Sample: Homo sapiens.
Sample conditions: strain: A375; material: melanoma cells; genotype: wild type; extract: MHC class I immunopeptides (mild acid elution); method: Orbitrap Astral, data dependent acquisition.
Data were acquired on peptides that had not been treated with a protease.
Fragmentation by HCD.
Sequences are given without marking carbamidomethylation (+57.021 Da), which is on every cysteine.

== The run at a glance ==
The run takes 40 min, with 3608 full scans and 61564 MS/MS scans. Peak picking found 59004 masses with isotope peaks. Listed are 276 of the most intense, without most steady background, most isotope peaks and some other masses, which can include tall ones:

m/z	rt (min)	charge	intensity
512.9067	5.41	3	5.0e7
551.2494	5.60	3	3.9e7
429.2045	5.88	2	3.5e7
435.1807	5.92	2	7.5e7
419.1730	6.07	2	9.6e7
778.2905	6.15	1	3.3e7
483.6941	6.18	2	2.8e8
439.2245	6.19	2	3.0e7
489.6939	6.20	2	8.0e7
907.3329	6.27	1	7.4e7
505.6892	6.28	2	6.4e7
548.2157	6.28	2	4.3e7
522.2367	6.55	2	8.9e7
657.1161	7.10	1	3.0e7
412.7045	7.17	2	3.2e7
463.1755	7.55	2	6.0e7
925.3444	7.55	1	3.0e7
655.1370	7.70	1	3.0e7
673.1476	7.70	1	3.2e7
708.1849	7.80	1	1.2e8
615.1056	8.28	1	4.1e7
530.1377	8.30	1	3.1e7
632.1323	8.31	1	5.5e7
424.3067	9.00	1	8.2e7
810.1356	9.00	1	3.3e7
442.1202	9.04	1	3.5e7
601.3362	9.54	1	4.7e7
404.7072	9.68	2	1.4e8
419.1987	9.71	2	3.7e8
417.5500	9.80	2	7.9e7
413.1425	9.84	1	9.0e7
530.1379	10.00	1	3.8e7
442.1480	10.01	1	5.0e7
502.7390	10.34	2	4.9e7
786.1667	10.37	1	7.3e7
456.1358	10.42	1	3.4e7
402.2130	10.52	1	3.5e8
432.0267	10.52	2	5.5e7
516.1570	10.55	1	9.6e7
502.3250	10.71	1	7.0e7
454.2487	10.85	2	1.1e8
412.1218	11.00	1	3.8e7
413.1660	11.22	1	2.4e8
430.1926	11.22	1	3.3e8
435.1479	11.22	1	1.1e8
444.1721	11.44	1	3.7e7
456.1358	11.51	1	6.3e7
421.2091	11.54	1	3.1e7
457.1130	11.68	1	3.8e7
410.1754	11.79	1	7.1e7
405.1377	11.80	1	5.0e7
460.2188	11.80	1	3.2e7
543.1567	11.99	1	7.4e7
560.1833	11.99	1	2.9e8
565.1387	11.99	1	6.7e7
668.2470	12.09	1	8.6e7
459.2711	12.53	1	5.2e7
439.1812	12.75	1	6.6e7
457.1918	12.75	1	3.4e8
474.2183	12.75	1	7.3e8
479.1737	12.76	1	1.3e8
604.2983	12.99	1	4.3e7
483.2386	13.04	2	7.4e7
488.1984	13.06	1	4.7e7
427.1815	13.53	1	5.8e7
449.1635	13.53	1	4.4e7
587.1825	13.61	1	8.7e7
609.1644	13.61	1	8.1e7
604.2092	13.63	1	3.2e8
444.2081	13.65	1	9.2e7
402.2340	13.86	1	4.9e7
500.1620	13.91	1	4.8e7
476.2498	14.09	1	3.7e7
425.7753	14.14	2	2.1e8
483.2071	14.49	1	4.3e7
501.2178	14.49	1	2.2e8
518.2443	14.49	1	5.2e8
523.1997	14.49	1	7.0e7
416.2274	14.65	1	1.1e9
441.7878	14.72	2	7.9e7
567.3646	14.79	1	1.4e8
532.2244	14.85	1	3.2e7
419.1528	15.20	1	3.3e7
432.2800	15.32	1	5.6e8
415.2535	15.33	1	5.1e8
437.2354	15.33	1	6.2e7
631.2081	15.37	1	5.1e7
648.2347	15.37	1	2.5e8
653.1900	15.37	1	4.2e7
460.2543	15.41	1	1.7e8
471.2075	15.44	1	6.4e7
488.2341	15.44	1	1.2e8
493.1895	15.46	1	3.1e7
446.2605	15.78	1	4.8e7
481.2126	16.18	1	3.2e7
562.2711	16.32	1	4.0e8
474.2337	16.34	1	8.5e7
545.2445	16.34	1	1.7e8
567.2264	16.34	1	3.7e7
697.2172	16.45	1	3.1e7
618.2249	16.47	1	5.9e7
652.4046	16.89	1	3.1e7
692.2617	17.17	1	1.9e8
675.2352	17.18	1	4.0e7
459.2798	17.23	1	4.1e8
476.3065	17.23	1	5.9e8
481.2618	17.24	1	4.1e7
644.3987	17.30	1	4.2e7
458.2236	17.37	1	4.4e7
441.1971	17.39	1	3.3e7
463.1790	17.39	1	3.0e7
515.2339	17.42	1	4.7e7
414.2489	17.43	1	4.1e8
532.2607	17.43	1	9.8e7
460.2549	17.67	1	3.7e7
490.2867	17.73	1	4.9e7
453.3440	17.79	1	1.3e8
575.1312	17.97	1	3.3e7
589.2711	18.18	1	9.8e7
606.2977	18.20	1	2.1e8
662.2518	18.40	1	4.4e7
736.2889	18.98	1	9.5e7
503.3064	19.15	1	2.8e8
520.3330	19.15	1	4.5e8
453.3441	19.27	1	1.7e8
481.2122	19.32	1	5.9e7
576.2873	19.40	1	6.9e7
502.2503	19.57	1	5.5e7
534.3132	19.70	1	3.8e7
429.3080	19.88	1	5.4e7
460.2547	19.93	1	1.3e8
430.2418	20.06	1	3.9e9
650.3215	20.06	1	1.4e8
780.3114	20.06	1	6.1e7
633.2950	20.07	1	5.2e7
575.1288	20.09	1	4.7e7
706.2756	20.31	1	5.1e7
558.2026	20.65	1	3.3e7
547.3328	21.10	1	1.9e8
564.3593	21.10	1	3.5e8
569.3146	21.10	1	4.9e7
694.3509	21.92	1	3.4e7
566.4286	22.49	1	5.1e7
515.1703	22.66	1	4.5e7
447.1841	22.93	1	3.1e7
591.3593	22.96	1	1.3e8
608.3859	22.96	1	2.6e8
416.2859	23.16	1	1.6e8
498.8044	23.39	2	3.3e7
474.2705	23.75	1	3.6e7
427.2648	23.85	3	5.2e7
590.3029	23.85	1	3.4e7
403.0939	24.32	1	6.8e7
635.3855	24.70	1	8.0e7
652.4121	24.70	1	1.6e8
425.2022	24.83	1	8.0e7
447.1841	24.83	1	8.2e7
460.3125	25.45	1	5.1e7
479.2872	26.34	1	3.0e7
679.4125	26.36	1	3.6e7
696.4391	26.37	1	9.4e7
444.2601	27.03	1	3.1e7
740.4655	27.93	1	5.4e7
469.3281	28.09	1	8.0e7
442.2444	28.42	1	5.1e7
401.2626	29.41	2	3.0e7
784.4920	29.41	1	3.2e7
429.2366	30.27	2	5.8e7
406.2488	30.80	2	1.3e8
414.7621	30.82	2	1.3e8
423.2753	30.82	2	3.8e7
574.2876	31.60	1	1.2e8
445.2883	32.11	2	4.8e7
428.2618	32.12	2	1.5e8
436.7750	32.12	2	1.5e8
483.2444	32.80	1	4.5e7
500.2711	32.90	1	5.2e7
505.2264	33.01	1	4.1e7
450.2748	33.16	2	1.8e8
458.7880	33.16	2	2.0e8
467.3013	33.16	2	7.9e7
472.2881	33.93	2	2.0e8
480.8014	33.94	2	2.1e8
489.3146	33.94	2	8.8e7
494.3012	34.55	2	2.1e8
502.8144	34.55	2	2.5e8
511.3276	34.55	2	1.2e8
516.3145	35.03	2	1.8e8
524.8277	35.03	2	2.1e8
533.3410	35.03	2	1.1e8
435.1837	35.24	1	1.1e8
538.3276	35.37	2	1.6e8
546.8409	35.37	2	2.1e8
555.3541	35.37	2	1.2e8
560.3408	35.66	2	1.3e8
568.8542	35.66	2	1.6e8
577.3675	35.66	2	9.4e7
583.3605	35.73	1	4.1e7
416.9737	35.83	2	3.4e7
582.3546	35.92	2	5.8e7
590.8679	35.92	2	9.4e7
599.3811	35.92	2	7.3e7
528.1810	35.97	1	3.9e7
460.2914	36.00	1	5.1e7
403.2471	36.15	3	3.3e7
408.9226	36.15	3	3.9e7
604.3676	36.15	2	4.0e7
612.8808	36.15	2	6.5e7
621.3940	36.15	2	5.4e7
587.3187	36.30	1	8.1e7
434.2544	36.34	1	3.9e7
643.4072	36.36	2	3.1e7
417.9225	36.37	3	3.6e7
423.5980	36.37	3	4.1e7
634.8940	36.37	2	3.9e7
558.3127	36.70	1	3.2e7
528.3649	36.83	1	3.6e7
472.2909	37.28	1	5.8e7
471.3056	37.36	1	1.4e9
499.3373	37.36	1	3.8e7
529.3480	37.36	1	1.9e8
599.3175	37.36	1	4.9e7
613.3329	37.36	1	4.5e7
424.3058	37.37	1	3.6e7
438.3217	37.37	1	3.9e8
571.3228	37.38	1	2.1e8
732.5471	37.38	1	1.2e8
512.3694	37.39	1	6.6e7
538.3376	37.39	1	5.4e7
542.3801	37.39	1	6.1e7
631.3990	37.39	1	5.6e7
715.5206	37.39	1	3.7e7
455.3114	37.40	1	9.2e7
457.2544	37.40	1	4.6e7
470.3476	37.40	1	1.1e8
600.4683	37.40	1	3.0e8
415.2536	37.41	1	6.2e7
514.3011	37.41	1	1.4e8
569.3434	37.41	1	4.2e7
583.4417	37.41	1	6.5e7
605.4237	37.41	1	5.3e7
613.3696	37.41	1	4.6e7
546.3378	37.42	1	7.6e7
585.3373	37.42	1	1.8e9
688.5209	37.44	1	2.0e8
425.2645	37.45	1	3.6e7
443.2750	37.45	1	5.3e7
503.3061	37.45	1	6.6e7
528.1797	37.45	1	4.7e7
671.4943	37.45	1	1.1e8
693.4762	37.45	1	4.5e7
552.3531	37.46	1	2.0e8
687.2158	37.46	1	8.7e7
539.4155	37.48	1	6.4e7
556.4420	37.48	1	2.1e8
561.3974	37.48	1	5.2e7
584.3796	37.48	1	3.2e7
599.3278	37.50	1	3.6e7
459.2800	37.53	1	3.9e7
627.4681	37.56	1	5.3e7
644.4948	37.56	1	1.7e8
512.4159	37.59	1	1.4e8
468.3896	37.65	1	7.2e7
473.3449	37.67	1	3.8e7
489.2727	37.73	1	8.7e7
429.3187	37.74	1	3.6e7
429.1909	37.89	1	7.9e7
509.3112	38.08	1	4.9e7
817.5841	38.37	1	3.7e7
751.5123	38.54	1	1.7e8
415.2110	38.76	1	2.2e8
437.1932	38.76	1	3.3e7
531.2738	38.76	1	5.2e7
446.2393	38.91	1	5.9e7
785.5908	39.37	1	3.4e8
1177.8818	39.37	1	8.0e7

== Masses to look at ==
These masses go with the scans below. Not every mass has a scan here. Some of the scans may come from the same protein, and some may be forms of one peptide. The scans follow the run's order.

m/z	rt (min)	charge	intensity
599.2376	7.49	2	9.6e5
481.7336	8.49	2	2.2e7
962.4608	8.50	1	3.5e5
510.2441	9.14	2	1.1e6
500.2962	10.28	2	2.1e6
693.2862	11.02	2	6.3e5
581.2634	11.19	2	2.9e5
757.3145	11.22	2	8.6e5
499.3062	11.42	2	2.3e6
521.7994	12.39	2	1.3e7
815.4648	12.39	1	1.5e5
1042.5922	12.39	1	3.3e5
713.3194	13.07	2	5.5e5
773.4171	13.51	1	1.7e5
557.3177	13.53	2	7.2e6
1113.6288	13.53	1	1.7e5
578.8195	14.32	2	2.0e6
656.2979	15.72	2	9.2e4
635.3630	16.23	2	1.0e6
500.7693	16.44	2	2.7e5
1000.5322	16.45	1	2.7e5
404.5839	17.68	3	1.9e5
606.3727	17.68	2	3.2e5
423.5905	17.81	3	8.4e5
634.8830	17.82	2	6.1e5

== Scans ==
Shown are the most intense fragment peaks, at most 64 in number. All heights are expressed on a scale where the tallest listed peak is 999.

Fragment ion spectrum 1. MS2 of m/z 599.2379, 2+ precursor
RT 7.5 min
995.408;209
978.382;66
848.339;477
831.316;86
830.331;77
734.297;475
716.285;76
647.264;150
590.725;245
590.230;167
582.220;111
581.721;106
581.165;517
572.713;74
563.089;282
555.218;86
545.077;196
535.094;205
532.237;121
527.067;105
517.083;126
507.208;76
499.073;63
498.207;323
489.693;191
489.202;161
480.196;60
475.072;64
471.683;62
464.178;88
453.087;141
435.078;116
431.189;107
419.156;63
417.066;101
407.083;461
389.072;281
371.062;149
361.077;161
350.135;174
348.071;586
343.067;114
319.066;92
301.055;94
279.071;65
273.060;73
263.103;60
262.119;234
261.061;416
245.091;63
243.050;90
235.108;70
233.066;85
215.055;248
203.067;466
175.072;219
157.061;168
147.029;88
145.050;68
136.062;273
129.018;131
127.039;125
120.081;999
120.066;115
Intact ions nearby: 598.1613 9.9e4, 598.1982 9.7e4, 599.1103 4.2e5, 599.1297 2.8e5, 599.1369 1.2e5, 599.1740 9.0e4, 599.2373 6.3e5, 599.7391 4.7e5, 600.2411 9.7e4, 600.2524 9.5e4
Proposed peptide: SDFNSDTHSST, 0.99
Protein: Glyceraldehyde-3-phosphate dehydrogenase (GAPDH, P04406)
Ions assigned: 120.081: F immonium | 848.339: y8 | 734.297: y7 | 203.067: b2 | 498.207: y9++ | 590.725: precursor-NH3++ | 262.119: int. FN | 175.072: a2 | 995.408: y9 | 489.693: y9-NH3++ | 350.135: b3 | 590.230: precursor-H2O++ | 489.202: y9-H2O++ | 647.264: y6 | 532.237: y5 | 120.066: y1 | 431.189: y4 | 464.178: b4 | 831.316: y8-NH3 | 830.331: y8-H2O | 716.285: y7-H2O | 235.108: int. DF-CO | 978.382: y9-NH3 | 263.103: int. DF

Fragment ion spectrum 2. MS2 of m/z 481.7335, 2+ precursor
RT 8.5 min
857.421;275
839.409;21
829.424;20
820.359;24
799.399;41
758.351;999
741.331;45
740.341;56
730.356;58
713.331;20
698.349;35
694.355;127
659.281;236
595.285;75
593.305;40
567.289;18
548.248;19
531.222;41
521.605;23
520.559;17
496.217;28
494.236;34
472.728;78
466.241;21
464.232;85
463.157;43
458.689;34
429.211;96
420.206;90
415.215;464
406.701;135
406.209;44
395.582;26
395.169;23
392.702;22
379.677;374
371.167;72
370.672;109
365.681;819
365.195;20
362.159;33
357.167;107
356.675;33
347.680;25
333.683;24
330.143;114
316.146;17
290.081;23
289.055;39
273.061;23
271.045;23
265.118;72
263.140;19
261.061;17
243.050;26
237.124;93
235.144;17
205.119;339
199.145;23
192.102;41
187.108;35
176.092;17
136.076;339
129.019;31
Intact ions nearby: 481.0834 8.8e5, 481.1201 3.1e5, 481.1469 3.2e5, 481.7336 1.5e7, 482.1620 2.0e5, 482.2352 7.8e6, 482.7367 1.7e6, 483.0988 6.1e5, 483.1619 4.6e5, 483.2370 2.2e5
Proposed peptide: YTEHQVVS, 0.99
Protein: Glyceraldehyde-3-phosphate dehydrogenase (GAPDH, P04406)
Ions assigned: 758.351: b6 | 415.215: y4-NH3 | 379.677: b6++ | 205.119: y2 | 136.076: Y immonium | 857.421: b7 | 659.281: b5 | 330.143: b5++ | 370.672: b6-H2O++ | 429.211: b7++ | 237.124: a2 | 420.206: b7-H2O++ | 472.728: precursor-H2O++ | 265.118: b2 | 371.167: b6-NH3++ | 730.356: a6 | 740.341: b6-H2O | 741.331: b6-NH3 | 531.222: b4 | 799.399: y7 | 698.349: y6 | 187.108: y2-H2O | 494.236: int. EHQV | 496.217: int. TEHQ | 199.145: int. VV | 395.169: int. EHQ | 839.409: b7-H2O | 829.424: a7 | 365.195: int. HQV

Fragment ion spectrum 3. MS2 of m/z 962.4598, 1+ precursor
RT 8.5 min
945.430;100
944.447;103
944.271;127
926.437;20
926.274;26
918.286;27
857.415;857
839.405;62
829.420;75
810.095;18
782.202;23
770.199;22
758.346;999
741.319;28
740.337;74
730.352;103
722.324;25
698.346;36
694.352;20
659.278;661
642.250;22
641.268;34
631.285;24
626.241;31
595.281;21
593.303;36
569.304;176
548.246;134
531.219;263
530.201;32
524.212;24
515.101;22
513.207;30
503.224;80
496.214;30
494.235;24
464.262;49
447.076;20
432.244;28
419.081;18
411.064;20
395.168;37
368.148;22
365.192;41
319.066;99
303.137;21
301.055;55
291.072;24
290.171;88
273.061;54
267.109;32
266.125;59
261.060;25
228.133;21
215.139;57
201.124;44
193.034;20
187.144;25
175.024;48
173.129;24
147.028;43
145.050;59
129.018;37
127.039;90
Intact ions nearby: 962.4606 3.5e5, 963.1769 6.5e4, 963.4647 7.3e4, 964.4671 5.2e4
The same neutral mass as scan 2, in a different charge state and at about the same time. The peaks in common include that scan's b4, b5, b6, b7 and y6.
Proposed peptide: YTEHQVVS, 0.99
Protein: Glyceraldehyde-3-phosphate dehydrogenase (GAPDH, P04406)
Ions assigned: 758.346: b6 | 857.415: b7 | 659.278: b5 | 531.219: b4 | 569.304: y5 | 730.352: a6 | 944.447: precursor-H2O | 945.430: precursor-NH3 | 503.224: a4 | 829.420: a7 | 740.337: b6-H2O | 839.405: b7-H2O | 266.125: int. HQ | 464.262: int. HQVV | 365.192: int. HQV | 395.168: int. EHQ | 698.346: y6 | 641.268: b5-H2O | 267.109: int. EH | 513.207: b4-H2O | 496.214: int. TEHQ | 432.244: y4 | 741.319: b6-NH3 | 631.285: a5 | 494.235: int. EHQV | 642.250: b5-NH3 | 228.133: int. QV

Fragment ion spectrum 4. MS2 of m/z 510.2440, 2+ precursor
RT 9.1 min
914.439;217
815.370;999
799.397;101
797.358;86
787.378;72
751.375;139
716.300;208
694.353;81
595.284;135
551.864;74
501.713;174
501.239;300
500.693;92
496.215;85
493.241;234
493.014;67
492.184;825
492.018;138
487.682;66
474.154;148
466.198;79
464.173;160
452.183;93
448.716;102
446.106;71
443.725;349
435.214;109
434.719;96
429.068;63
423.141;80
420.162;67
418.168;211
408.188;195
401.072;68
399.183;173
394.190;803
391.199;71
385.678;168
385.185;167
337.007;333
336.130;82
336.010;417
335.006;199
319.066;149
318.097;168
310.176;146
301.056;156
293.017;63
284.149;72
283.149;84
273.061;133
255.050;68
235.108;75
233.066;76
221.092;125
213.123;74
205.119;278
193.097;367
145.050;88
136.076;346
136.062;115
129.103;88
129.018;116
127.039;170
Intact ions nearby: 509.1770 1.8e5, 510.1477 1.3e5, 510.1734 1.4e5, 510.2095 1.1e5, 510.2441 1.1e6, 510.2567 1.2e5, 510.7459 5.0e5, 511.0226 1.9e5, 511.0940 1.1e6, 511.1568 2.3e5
Compared with scan 3, the neutral mass is about 57.02 Da heavier. Shifted by that mass: scan 3's b5 to 716.300 (b6 here), b6 to 815.370 (b7 here), b7 to 914.439 (b8 here).
Proposed peptide: GYTEHQVVS, 0.95
Protein: Glyceraldehyde-3-phosphate dehydrogenase (GAPDH, P04406)
Ions assigned: 815.370: b7 | 193.097: a2 | 136.076: Y immonium | 501.239: precursor-H2O++ | 205.119: y2 | 914.439: b8 | 716.300: b6 | 408.188: b7++ | 399.183: b7-H2O++ | 221.092: b2 | 448.716: b8-H2O++ | 799.397: y7 | 797.358: b7-H2O | 496.215: int. TEHQ | 787.378: a7 | 391.199: y7-H2O++

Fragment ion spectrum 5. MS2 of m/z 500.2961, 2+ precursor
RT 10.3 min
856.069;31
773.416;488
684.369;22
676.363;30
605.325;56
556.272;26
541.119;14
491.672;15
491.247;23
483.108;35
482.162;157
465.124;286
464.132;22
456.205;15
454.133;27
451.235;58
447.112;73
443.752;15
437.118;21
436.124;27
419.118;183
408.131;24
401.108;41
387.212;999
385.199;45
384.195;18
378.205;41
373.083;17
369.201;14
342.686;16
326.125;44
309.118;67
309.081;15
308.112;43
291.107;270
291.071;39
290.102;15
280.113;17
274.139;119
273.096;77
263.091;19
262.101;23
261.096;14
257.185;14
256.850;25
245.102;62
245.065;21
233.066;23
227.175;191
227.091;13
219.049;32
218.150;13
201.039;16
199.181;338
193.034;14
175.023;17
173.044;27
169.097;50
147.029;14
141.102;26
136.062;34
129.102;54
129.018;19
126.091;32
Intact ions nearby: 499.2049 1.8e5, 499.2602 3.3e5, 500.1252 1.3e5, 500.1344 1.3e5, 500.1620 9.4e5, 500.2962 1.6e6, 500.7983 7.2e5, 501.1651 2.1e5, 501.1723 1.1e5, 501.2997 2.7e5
Proposed peptide: IIPASTGAAKA, 0.99
Protein: Glyceraldehyde-3-phosphate dehydrogenase (GAPDH, P04406) (or a close relative)
Ions assigned: 387.212: y9++ | 773.416: y9 | 199.181: a2 | 227.175: b2 | 605.325: y7 | 169.097: int. PA | 378.205: y9-H2O++ | 676.363: y8 | 141.102: int. PA-CO | 443.752: y10++ | 218.150: y2

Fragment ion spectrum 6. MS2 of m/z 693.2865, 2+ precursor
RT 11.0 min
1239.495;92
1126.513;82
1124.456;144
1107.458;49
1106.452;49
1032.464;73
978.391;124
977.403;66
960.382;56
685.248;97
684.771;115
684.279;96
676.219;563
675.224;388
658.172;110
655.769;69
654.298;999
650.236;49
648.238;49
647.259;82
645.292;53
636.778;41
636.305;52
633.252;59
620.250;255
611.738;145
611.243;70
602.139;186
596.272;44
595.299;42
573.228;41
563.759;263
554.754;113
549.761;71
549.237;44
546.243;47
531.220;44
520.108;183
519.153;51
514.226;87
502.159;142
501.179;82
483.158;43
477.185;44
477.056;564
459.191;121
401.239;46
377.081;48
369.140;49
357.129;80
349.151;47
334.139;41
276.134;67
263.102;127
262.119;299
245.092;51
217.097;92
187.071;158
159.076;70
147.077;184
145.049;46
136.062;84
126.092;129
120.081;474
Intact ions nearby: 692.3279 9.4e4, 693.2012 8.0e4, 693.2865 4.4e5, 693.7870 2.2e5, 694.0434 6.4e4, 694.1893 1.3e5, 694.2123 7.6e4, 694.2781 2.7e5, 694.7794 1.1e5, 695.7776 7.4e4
Proposed peptide: FNSDTHSSTFDAG, 0.95
Protein: Glyceraldehyde-3-phosphate dehydrogenase (GAPDH, P04406)
Ions assigned: 120.081: F immonium | 262.119: b2 | 620.250: b11++ | 147.077: y2 | 611.738: b11-NH3++ | 1124.456: b10 | 684.771: precursor-NH3++ | 684.279: y7 | 1239.495: b11 | 647.259: b12-NH3++ | 611.243: b11-H2O++ | 655.769: b12++ | 977.403: b9 | 245.092: b2-NH3 | 1107.458: b10-H2O isotope | 1106.452: b10-H2O | 349.151: b3 | 334.139: int. FDA

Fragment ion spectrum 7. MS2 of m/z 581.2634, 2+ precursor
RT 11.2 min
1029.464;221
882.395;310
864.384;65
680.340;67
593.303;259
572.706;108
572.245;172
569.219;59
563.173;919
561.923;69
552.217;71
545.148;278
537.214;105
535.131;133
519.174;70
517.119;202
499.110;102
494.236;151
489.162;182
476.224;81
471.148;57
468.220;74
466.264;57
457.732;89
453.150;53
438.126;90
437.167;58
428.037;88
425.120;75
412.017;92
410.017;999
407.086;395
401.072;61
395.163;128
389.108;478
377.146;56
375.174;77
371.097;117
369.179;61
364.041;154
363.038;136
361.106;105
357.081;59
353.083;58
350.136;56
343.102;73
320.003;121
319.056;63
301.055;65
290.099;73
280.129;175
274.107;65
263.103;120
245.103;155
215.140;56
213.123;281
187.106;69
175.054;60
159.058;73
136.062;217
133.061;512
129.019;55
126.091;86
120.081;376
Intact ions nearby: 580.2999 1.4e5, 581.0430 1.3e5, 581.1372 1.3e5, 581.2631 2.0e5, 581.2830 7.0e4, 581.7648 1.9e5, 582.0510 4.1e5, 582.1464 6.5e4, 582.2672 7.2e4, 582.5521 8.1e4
Proposed peptide: EHQVVSSDFN, 0.98
Protein: Glyceraldehyde-3-phosphate dehydrogenase (GAPDH, P04406)
Ions assigned: 133.061: y1 | 120.081: F immonium | 882.395: b8 | 593.303: b5 | 1029.464: b9 | 280.129: y2 | 494.236: b4 | 263.103: y2-NH3 | 476.224: b4-H2O | 290.099: int. SSD | 680.340: b6 | 864.384: b8-H2O | 569.219: y5 | 437.167: int. SSDF | 377.146: y3-H2O | 350.136: int. SDF

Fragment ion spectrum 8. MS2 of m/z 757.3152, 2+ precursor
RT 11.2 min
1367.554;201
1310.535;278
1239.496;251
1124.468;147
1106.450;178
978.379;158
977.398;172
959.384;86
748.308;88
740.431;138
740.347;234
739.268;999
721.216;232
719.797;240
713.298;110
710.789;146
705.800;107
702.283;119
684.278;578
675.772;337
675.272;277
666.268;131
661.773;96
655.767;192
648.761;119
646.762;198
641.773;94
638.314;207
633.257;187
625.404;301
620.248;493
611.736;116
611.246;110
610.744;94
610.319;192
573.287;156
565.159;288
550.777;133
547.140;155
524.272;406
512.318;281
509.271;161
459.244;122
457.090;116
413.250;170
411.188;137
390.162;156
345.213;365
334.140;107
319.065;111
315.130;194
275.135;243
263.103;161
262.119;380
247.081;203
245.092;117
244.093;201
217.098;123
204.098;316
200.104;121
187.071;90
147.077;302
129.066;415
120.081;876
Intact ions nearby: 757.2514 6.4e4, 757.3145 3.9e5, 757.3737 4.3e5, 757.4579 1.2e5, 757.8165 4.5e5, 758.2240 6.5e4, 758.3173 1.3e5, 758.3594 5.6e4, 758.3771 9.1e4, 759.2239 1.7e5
Compared with scan 6, the neutral mass is about 128.06 Da heavier. Recurring here: that scan's b2, b9, b10, b11, b11++, b12++ and y2.
Proposed peptide: FNSDTHSSTFDAGAG, 0.99
Protein: Glyceraldehyde-3-phosphate dehydrogenase (GAPDH, P04406)
Ions assigned: 120.081: F immonium | 684.278: b13++ | 620.248: b11++ | 129.066: y2-H2O | 262.119: b2 | 675.772: b13-NH3++ | 204.098: y3 | 147.077: y2 | 1310.535: b12 | 675.272: b13-H2O++ | 1239.496: b11 | 275.135: y4 | 719.797: b14++ | 244.093: int. DAG | 1367.554: b13 | 646.762: b12-H2O++ | 315.130: int. DAGA | 655.767: b12++ | 1106.450: b10-H2O | 977.398: b9 | 263.103: int. FD | 390.162: y5 | 1124.468: b10 | 710.789: b14-H2O++ | 200.104: int. AGA | 702.283: b6 | 245.092: b2-NH3 | 611.736: b11-NH3++ | 611.246: b11-H2O++ | 334.140: int. FDA | 187.071: int. DA | 748.308: precursor-H2O++ | 959.384: b9-H2O

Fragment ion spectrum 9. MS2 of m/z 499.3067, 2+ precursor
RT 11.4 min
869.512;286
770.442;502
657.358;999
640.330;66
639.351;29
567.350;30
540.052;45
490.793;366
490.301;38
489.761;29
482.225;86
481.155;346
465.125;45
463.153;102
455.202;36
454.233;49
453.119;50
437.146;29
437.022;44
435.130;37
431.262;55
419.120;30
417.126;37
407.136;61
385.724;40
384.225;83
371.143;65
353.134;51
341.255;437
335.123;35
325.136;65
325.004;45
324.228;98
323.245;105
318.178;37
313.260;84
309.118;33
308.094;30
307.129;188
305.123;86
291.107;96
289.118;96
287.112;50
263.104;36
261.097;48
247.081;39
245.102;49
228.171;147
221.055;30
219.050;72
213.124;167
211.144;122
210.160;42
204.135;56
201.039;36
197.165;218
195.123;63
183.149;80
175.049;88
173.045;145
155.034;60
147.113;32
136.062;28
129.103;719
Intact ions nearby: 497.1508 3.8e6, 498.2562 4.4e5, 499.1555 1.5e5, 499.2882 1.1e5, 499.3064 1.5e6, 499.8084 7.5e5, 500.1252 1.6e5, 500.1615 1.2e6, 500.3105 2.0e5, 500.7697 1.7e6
Proposed peptide: KVIPELNGK, 0.99
Protein: Glyceraldehyde-3-phosphate dehydrogenase (GAPDH, P04406)
Ions assigned: 657.358: y6 | 129.103: y1-H2O | 770.442: y7 | 341.255: b3 | 490.793: precursor-NH3++ | 869.512: y8 | 228.171: b2 | 211.144: b2-NH3 | 323.245: b3-H2O | 324.228: b3-NH3 | 313.260: a3 | 640.330: y6-NH3 | 204.135: y2 | 431.262: y4 | 454.233: int. PELN | 210.160: b2-H2O | 385.724: y7++ | 490.301: precursor-H2O++ | 318.178: y3 | 147.113: y1 | 567.350: b5 | 639.351: y6-H2O

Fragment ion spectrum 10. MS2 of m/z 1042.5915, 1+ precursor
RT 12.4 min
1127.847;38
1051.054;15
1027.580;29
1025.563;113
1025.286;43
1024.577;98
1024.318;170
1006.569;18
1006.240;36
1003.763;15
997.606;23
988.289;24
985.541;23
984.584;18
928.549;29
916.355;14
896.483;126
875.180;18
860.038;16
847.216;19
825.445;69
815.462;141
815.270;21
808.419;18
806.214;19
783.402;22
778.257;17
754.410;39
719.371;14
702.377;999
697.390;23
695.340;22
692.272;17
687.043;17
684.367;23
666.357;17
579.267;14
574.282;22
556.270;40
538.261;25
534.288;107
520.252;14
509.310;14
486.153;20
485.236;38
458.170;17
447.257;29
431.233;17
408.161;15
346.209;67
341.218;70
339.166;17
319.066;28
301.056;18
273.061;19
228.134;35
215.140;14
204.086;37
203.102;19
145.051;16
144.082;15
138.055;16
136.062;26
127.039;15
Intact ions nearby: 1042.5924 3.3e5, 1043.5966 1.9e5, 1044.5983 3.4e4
Proposed peptide: NIIPASTGAAK, 0.99
Protein: Glyceraldehyde-3-phosphate dehydrogenase (GAPDH, P04406) (or a close relative)
Ions assigned: 702.377: y8 | 815.462: y9 | 896.483: b10 | 1025.563: precursor-NH3 | 534.288: y6 | 1024.577: precursor-H2O | 341.218: b3 | 825.445: b9 | 346.209: y4 | 754.410: b8 | 485.236: int. PASTGA | 228.134: b2 | 928.549: y10 | 447.257: y5 | 684.367: y8-H2O | 697.390: b7 | 808.419: b9-NH3 | 509.310: b5

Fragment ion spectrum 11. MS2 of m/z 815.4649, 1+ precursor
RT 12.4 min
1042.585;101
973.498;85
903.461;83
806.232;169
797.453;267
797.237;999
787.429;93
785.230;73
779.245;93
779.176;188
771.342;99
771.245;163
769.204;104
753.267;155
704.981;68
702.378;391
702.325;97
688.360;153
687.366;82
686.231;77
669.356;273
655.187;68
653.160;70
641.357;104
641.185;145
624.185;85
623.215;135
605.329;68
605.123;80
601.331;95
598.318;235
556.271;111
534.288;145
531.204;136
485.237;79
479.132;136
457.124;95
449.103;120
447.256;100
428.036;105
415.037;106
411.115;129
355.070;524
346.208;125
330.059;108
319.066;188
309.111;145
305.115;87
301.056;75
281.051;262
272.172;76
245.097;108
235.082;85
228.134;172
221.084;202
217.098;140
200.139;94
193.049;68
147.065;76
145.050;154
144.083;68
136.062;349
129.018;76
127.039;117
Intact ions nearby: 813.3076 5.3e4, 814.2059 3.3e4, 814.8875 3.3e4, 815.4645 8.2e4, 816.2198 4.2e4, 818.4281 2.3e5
Compared with scan 10, this peptide measures about 227.13 Da lighter. Shared peaks include that scan's y4, y5, y6 and y8. Moved by the same mass: that scan's b9 to 598.318 (b7 here), b10 to 669.356 (b8 here).
Proposed peptide: IPASTGAAK, 0.98
Protein: Glyceraldehyde-3-phosphate dehydrogenase (GAPDH, P04406) (or a close relative)
Ions assigned: 702.378: y8 | 669.356: b8 | 797.453: precursor-H2O | 598.318: b7 | 534.288: y6 | 346.208: y4 | 641.357: a8 | 447.256: y5 | 200.139: y2-H2O | 605.329: y7

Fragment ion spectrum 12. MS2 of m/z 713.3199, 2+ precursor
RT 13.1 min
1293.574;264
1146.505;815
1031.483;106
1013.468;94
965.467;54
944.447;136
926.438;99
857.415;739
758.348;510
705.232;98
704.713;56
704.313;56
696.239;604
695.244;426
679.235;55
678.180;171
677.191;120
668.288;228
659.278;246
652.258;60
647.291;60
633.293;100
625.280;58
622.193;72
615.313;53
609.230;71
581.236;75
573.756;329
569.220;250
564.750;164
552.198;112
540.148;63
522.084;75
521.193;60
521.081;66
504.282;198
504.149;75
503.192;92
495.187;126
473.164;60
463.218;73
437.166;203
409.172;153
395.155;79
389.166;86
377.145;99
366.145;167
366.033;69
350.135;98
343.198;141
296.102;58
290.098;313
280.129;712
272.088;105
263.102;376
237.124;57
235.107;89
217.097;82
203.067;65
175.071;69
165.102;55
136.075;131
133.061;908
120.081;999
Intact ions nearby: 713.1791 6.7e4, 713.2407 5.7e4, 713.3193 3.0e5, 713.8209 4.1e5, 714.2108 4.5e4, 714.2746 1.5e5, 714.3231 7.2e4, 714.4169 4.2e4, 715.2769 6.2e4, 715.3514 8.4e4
Against scan 7, the neutral mass is about 264.11 Da heavier. Shared peaks include scan 7's y1, y2 and y5. Shifted by that mass: that scan's b4 to 758.348 (b6 here), b5 to 857.415 (b7 here), b6 to 944.447 (b8 here), b8 to 1146.505 (b10 here), b9 to 1293.574 (b11 here).
Proposed peptide: YTEHQVVSSDFN, 0.99
Protein: Glyceraldehyde-3-phosphate dehydrogenase (GAPDH, P04406)
Ions assigned: 120.081: F immonium | 133.061: y1 | 1146.505: b10 | 857.415: b7 | 280.129: y2 | 758.348: b6 | 263.102: y2-NH3 | 573.756: b10++ | 290.098: int. SSD | 1293.574: b11 | 569.220: y5 | 659.278: b5 | 668.288: y6 | 437.166: int. SSDF | 564.750: b10-H2O++ | 944.447: b8 | 136.075: Y immonium | 552.198: y5-NH3 | 1031.483: b9 | 272.088: int. SSD-H2O | 926.438: b8-H2O | 377.145: y3-H2O | 350.135: int. SDF | 1013.468: b9-H2O | 389.166: int. VSSD | 395.155: y3 | 175.071: int. SS | 203.067: int. SD | 647.291: b11++ | 237.124: a2 | 704.313: precursor-H2O++

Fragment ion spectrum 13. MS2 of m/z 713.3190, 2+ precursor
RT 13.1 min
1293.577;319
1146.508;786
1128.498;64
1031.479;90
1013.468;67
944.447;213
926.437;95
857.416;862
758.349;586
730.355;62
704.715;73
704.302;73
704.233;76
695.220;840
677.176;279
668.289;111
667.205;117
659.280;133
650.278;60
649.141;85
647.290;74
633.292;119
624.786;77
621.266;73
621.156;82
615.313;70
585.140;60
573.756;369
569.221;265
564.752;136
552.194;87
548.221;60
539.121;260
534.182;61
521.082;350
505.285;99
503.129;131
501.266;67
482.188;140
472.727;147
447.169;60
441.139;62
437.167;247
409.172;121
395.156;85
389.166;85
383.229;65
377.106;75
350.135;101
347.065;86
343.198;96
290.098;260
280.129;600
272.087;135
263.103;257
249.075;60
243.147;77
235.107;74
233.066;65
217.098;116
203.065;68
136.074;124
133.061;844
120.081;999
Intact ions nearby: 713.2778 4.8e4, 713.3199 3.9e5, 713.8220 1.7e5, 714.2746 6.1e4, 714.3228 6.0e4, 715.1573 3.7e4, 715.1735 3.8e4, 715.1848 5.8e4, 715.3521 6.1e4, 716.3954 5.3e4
The same precursor as scan 12 and at about the same time. Shared peaks include scan 12's b10++, b11, b11++, y1, y2, y3, y5 and y6.
Proposed peptide: YTEHQVVSSDFN, 0.99
Protein: Glyceraldehyde-3-phosphate dehydrogenase (GAPDH, P04406)
Ions assigned: 120.081: F immonium | 857.416: b7 | 133.061: y1 | 1146.508: b10 | 280.129: y2 | 758.349: b6 | 573.756: b10++ | 1293.577: b11 | 569.221: y5 | 290.098: int. SSD | 263.103: y2-NH3 | 437.167: int. SSDF | 944.447: b8 | 472.727: b8++ | 482.188: y4 | 564.752: b10-H2O++ | 272.087: int. SSD-H2O | 659.280: b5 | 136.074: Y immonium | 668.289: y6 | 350.135: int. SDF | 926.437: b8-H2O | 1031.479: b9 | 552.194: y5-NH3 | 395.156: y3 | 389.166: int. VSSD | 647.290: b11++ | 203.065: int. SD | 1013.468: b9-H2O | 1128.498: b10-H2O | 730.355: a6 | 650.278: y6-H2O

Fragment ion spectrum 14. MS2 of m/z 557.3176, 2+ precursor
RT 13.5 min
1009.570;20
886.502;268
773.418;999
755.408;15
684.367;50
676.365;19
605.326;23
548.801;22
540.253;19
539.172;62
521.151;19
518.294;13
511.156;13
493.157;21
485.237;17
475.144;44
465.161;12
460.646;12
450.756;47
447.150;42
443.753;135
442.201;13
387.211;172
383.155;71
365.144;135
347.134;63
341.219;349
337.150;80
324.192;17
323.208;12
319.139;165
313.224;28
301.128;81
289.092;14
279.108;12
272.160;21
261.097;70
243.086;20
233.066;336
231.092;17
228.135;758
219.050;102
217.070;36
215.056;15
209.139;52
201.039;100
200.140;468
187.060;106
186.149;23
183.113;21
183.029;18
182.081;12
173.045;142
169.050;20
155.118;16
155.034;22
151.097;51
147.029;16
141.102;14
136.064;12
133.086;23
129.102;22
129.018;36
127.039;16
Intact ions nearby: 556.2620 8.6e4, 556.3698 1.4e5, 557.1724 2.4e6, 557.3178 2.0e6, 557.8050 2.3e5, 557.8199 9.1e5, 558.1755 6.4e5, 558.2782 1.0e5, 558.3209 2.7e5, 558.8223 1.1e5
Compared with scan 10, the neutral mass is about 71.04 Da heavier. Shared peaks include scan 10's b2 and b3. Shifted by that mass: scan 10's y5 to 518.294 (y6 here), y6 to 605.326 (y7 here), y8 to 773.418 (y9 here), y9 to 886.502 (y10 here).
Proposed peptide: NIIPASTGAAKA, 0.90
Protein: Glyceraldehyde-3-phosphate dehydrogenase (GAPDH, P04406) (or a close relative)
Ions assigned: 773.418: y9 | 228.135: b2 | 200.140: a2 | 341.219: b3 | 886.502: y10 | 387.211: y9++ | 443.753: y10++ | 313.224: a3 | 605.326: y7 | 548.801: precursor-NH3++ | 272.160: y3-NH3 | 676.365: y8 | 485.237: int. PASTGA | 324.192: b3-NH3 | 755.408: y9-H2O | 518.294: y6 | 323.208: b3-H2O

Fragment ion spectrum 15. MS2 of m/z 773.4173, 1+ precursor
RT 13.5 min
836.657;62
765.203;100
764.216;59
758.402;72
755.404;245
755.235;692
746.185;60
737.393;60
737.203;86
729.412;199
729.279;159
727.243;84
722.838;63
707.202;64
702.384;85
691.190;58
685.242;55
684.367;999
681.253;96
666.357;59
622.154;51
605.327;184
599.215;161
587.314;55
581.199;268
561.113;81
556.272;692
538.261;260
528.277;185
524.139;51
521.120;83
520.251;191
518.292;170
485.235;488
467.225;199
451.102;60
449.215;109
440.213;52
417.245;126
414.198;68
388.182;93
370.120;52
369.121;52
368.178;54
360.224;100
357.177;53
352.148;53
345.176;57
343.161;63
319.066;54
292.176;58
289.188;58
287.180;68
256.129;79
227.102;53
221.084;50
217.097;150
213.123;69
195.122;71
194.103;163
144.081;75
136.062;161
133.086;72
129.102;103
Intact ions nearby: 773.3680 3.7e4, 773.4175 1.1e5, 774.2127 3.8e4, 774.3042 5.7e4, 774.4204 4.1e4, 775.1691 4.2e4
Proposed peptide: PASTGAAKA, 0.99
Protein: Glyceraldehyde-3-phosphate dehydrogenase (GAPDH, P04406) (or a close relative)
Ions assigned: 684.367: b8 | 556.272: b7 | 485.235: b6 | 538.261: b7-H2O | 755.404: precursor-H2O | 467.225: b6-H2O | 528.277: a7 | 605.327: y7 | 518.292: y6 | 417.245: y5 | 360.224: y4 | 256.129: b3 | 414.198: b5 | 666.357: b8-H2O | 289.188: y3 | 587.314: y7-H2O | 357.177: b4

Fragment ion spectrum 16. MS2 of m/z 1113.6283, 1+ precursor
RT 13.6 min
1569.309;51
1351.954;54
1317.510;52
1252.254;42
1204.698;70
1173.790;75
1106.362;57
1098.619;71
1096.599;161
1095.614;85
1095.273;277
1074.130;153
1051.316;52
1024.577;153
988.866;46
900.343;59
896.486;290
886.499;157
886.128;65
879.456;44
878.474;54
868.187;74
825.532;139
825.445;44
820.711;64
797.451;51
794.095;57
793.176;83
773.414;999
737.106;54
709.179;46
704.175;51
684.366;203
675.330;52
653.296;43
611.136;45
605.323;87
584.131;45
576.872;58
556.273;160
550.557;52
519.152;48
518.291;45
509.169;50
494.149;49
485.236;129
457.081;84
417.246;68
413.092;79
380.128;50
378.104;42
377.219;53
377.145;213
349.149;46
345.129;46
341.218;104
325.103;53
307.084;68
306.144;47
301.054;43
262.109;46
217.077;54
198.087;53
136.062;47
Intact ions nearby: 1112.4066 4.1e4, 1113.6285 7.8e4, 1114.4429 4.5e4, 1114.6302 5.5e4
Same neutral mass as scan 14, at another charge and at about the same time. Shared peaks include scan 14's b3, y6, y7, y9 and y10.
Proposed peptide: NIIPASTGAAKA, 0.99
Protein: Glyceraldehyde-3-phosphate dehydrogenase (GAPDH, P04406) (or a close relative)
Ions assigned: 773.414: y9 | 896.486: b10 | 1096.599: precursor-NH3 | 886.499: y10 | 1024.577: b11 | 485.236: int. PASTGA | 341.218: b3 | 605.323: y7 | 1095.614: precursor-H2O | 417.246: y5 | 878.474: b10-H2O | 797.451: a9 | 518.291: y6 | 825.445: b9 | 879.456: b10-NH3

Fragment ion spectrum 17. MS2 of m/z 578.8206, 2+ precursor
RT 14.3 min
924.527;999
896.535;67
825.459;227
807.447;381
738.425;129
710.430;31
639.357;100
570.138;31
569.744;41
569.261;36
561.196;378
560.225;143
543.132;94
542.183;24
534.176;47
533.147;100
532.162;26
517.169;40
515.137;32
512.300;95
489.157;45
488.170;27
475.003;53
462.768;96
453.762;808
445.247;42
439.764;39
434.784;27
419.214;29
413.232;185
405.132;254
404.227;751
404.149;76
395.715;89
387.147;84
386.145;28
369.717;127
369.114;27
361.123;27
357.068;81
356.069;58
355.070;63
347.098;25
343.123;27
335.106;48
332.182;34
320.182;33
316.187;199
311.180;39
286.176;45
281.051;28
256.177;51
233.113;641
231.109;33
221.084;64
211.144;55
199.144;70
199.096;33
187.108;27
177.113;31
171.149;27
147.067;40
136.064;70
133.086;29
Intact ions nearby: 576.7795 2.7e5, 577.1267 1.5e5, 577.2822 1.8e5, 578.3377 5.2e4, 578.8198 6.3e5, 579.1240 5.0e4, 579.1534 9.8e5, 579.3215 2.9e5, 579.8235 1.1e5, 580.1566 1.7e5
Proposed peptide: RVPTANVSVVD, 0.99
Protein: Glyceraldehyde-3-phosphate dehydrogenase (GAPDH, P04406)
Ions assigned: 924.527: b9 | 453.762: b9-H2O++ | 404.227: b8-H2O++ | 233.113: y2 | 807.447: b8-H2O | 825.459: b8 | 413.232: b8++ | 738.425: b7 | 369.717: b7++ | 639.357: b6 | 462.768: b9++ | 512.300: b10++ | 199.144: int. VV | 896.535: a9 | 256.177: b2 | 286.176: int. VSV | 311.180: b6-H2O++ | 332.182: y3 | 320.182: b6++ | 710.430: a7 | 419.214: y4 | 171.149: int. VV-CO | 187.108: int. VS

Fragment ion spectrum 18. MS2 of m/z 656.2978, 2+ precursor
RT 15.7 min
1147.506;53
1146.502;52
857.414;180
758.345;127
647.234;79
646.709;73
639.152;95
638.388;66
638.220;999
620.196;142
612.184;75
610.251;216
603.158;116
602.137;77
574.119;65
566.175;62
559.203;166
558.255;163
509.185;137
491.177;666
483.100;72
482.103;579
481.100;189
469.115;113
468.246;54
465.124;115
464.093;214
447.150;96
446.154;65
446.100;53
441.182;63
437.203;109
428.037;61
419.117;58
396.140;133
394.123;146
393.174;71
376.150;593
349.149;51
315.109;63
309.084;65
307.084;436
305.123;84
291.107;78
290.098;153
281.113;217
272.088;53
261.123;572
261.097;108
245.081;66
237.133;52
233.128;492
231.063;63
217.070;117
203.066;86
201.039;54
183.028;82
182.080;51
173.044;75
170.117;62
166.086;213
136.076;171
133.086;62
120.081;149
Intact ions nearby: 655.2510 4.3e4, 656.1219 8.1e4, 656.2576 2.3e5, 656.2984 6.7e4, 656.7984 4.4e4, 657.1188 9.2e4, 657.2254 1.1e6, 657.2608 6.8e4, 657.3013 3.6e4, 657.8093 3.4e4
Relative to scan 13, this peptide measures about 114.04 Da lighter. Shared peaks include scan 13's b6, b7 and b10. Moved by the same mass: scan 13's y2 to 166.086 (y1 here), y3 to 281.113 (y2 here).
Proposed peptide: YTEHQVVSSDF, 0.90
Protein: Glyceraldehyde-3-phosphate dehydrogenase (GAPDH, P04406)
Ions assigned: 376.150: b3-H2O | 281.113: y2 | 166.086: y1 | 857.414: b7 | 136.076: Y immonium | 120.081: F immonium | 758.345: b6 | 1147.506: b10 isotope | 1146.502: b10

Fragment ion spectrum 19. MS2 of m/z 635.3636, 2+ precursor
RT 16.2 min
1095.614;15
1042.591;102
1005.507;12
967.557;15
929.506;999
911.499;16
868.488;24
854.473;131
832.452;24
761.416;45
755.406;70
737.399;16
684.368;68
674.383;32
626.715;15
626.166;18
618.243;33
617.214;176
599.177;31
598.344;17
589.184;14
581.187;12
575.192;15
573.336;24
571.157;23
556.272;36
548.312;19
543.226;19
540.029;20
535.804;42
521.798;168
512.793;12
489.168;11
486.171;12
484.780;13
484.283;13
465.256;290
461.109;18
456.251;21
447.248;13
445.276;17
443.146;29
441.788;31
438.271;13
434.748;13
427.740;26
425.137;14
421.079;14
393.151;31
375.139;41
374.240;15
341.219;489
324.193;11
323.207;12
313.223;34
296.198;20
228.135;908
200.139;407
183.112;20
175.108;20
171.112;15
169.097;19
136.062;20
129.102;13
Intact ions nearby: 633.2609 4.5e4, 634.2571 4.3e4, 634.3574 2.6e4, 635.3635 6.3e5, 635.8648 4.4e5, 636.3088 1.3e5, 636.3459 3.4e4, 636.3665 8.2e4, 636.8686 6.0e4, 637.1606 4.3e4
Compared with scan 16, this peptide measures about 156.09 Da heavier. The peaks in common include that scan's b3. Shifted by that mass: that scan's y5 to 573.336 (y7 here), y6 to 674.383 (y8 here), y7 to 761.416 (y9 here), y9 to 929.506 (y11 here), y10 to 1042.591 (y12 here).
Proposed peptide: NIIPASTGAAKAVG, 0.99
Protein: Glyceraldehyde-3-phosphate dehydrogenase (GAPDH, P04406)
Ions assigned: 929.506: y11 | 228.135: b2 | 341.219: b3 | 200.139: a2 | 465.256: y11++ | 521.798: y12++ | 1042.591: y12 | 761.416: y9 | 313.223: a3 | 674.383: y8 | 832.452: y10 | 573.336: y7 | 456.251: y11-H2O++ | 175.108: y2 | 548.312: b12++ | 169.097: int. PA | 445.276: y5 | 911.499: y11-H2O | 171.112: int. AV | 374.240: y4 | 1095.614: b12 | 438.271: b4 | 323.207: b3-H2O | 512.793: b11++ | 324.193: b3-NH3

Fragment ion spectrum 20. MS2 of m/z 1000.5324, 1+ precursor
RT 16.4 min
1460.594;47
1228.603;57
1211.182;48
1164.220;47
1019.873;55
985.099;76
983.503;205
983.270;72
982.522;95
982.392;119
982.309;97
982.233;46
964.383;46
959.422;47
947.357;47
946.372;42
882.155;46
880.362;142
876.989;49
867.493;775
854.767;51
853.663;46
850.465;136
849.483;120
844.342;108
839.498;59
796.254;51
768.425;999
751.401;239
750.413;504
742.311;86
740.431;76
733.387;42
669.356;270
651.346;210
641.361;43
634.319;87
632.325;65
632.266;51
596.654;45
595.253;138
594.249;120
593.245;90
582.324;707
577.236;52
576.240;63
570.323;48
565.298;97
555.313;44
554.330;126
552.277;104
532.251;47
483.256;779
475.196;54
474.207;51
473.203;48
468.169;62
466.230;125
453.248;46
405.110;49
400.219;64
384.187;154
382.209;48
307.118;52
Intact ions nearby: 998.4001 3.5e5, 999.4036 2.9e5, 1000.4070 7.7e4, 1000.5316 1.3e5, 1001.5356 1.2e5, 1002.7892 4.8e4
Against scan 17, the neutral mass is about 156.10 Da lighter. Moved by the same mass: that scan's b6 to 483.256 (b5 here), b7 to 582.324 (b6 here), b8 to 669.356 (b7 here), b9 to 768.425 (b8 here).
Proposed peptide: VPTANVSVVD, 0.95
Protein: Glyceraldehyde-3-phosphate dehydrogenase (GAPDH, P04406)
Ions assigned: 768.425: b8 | 483.256: b5 | 867.493: b9 | 582.324: b6 | 750.413: b8-H2O | 669.356: b7 | 751.401: b8-NH3 | 651.346: b7-H2O | 983.503: precursor-NH3 | 384.187: int. PTAN | 850.465: b9-NH3 | 554.330: a6 | 466.230: b5-NH3 | 849.483: b9-H2O | 565.298: b6-NH3 | 982.522: precursor-H2O | 740.431: a8 | 632.325: y6 | 400.219: int. NVSV | 839.498: a9 | 641.361: a7

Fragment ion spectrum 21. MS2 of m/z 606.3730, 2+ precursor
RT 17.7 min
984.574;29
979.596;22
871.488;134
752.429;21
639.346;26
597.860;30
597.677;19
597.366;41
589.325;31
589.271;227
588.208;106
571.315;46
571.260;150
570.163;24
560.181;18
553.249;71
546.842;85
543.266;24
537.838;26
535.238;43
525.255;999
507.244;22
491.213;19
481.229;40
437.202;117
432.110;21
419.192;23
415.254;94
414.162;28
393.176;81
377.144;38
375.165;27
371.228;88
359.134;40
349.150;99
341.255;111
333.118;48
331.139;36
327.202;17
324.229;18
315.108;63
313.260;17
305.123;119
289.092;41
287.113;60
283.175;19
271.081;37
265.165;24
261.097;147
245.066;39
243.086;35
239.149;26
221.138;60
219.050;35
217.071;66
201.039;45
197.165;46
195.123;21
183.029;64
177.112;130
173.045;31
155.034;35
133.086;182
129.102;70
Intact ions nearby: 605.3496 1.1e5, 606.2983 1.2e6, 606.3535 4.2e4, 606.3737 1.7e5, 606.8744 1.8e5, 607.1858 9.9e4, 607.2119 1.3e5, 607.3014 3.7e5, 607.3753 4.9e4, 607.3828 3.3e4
Against scan 9, the neutral mass is about 214.13 Da heavier. The peaks in common include scan 9's b3. Shifted by that mass: scan 9's y6 to 871.488 (y8 here), y7 to 984.574 (y9 here).
Proposed peptide: KVIPELNGKLT, 0.90
Protein: Glyceraldehyde-3-phosphate dehydrogenase (GAPDH, P04406)
Ions assigned: 871.488: y8 | 341.255: b3 | 546.842: b10++ | 597.366: precursor-H2O++ | 597.860: precursor-NH3++ | 984.574: y9 | 537.838: b10-H2O++ | 979.596: b9 | 324.229: b3-NH3 | 313.260: a3

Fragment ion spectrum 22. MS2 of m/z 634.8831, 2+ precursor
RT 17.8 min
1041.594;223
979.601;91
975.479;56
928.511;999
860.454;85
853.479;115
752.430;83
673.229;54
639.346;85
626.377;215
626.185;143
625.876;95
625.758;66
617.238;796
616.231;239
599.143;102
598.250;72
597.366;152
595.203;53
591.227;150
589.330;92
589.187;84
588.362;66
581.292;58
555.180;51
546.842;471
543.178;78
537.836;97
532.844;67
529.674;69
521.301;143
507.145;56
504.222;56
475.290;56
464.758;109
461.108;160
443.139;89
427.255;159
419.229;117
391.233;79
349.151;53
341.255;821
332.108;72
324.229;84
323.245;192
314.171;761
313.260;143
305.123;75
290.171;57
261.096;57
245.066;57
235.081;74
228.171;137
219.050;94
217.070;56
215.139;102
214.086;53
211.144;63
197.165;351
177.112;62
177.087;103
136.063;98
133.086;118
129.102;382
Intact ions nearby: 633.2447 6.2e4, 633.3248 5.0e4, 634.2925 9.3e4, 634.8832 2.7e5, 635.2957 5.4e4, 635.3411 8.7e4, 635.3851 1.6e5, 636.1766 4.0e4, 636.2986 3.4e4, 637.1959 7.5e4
Relative to scan 21, this peptide measures about 57.02 Da heavier. Shared peaks include scan 21's b3, b9 and b10++. Shifted by that mass: that scan's y8 to 928.511 (y9 here), y9 to 1041.594 (y10 here).
Proposed peptide: KVIPELNGKLTG, 0.99
Protein: Glyceraldehyde-3-phosphate dehydrogenase (GAPDH, P04406)
Ions assigned: 928.511: y9 | 341.255: b3 | 546.842: b10++ | 1041.594: y10 | 323.245: b3-H2O | 597.366: b11++ | 521.301: y10++ | 313.260: a3 | 228.171: b2 | 464.758: y9++ | 177.087: y2 | 215.139: int. LT | 537.836: b10-H2O++ | 625.876: precursor-H2O++ | 589.330: y6 | 979.601: b9 | 639.346: int. PELNGK | 324.229: b3-NH3 | 588.362: b11-H2O++ | 211.144: b2-NH3 | 290.171: y3 | 475.290: y5

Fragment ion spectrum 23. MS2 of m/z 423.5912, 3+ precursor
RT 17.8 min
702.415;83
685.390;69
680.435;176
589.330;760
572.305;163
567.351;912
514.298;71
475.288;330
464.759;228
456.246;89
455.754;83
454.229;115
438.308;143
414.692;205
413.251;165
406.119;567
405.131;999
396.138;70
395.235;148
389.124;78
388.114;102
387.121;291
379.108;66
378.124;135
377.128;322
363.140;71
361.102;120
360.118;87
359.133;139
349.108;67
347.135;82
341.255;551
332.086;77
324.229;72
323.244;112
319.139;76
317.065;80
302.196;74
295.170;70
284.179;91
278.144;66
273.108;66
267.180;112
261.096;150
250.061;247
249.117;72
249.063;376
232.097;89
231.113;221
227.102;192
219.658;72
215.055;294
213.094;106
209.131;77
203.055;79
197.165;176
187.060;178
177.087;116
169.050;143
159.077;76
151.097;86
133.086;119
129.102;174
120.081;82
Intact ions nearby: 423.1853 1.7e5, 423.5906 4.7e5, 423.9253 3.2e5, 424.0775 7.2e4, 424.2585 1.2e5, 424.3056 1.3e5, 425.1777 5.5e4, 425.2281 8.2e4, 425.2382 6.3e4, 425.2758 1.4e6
Same neutral mass as scan 22, at another charge and at about the same time. Recurring here: scan 22's b3, y2, y5, y6 and y9++.
Proposed peptide: KVIPELNGKLTG, 0.99
Protein: Glyceraldehyde-3-phosphate dehydrogenase (GAPDH, P04406)
Ions assigned: 567.351: b5 | 589.330: y6 | 341.255: b3 | 475.288: y5 | 464.759: y9++ | 680.435: b6 | 413.251: int. LNGK | 572.305: y6-NH3 | 438.308: b4 | 177.087: y2 | 454.229: int. PELN | 323.244: b3-H2O | 284.179: b5++ | 456.246: y9-NH3++ | 455.754: y9-H2O++ | 702.415: y7 | 159.077: y2-H2O | 219.658: b4++ | 324.229: b3-NH3 | 295.170: y6++ | 685.390: y7-NH3

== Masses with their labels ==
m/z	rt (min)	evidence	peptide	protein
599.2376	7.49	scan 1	SDFNSDTHSST	GAPDH
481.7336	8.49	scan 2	YTEHQVVS	GAPDH
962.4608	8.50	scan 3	YTEHQVVS	GAPDH
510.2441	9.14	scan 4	GYTEHQVVS	GAPDH
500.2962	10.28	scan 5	IIPASTGAAKA	GAPDH (or a close relative)
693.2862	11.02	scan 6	FNSDTHSSTFDAG	GAPDH
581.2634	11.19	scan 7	EHQVVSSDFN	GAPDH
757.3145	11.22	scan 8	FNSDTHSSTFDAGAG	GAPDH
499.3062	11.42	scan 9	KVIPELNGK	GAPDH
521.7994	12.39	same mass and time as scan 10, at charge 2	NIIPASTGAAK	GAPDH (or a close relative)
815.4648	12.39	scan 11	IPASTGAAK	GAPDH (or a close relative)
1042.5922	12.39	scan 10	NIIPASTGAAK	GAPDH (or a close relative)
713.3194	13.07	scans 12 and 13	YTEHQVVSSDFN	GAPDH
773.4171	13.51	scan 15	PASTGAAKA	GAPDH (or a close relative)
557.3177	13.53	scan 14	NIIPASTGAAKA	GAPDH (or a close relative)
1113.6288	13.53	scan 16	NIIPASTGAAKA	GAPDH (or a close relative)
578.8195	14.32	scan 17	RVPTANVSVVD	GAPDH
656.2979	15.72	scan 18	YTEHQVVSSDF	GAPDH
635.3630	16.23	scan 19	NIIPASTGAAKAVG	GAPDH
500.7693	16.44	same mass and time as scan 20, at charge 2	VPTANVSVVD	GAPDH
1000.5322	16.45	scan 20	VPTANVSVVD	GAPDH
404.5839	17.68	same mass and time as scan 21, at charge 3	KVIPELNGKLT	GAPDH
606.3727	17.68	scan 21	KVIPELNGKLT	GAPDH
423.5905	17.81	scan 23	KVIPELNGKLTG	GAPDH
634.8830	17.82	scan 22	KVIPELNGKLTG	GAPDH

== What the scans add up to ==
- Scans 1, 2, 3, 4, 5, 6, 7, 8, 9, 10, 11, 12, 13, 14, 15, 16, 17, 18, 19, 20, 21, 22 and 23: 19 peptides of Glyceraldehyde-3-phosphate dehydrogenase (GAPDH, P04406). These scans cover residues 205-230, 234-244 and 275-300 of its 335 residues. 5 of the peptides could also come from a close relative.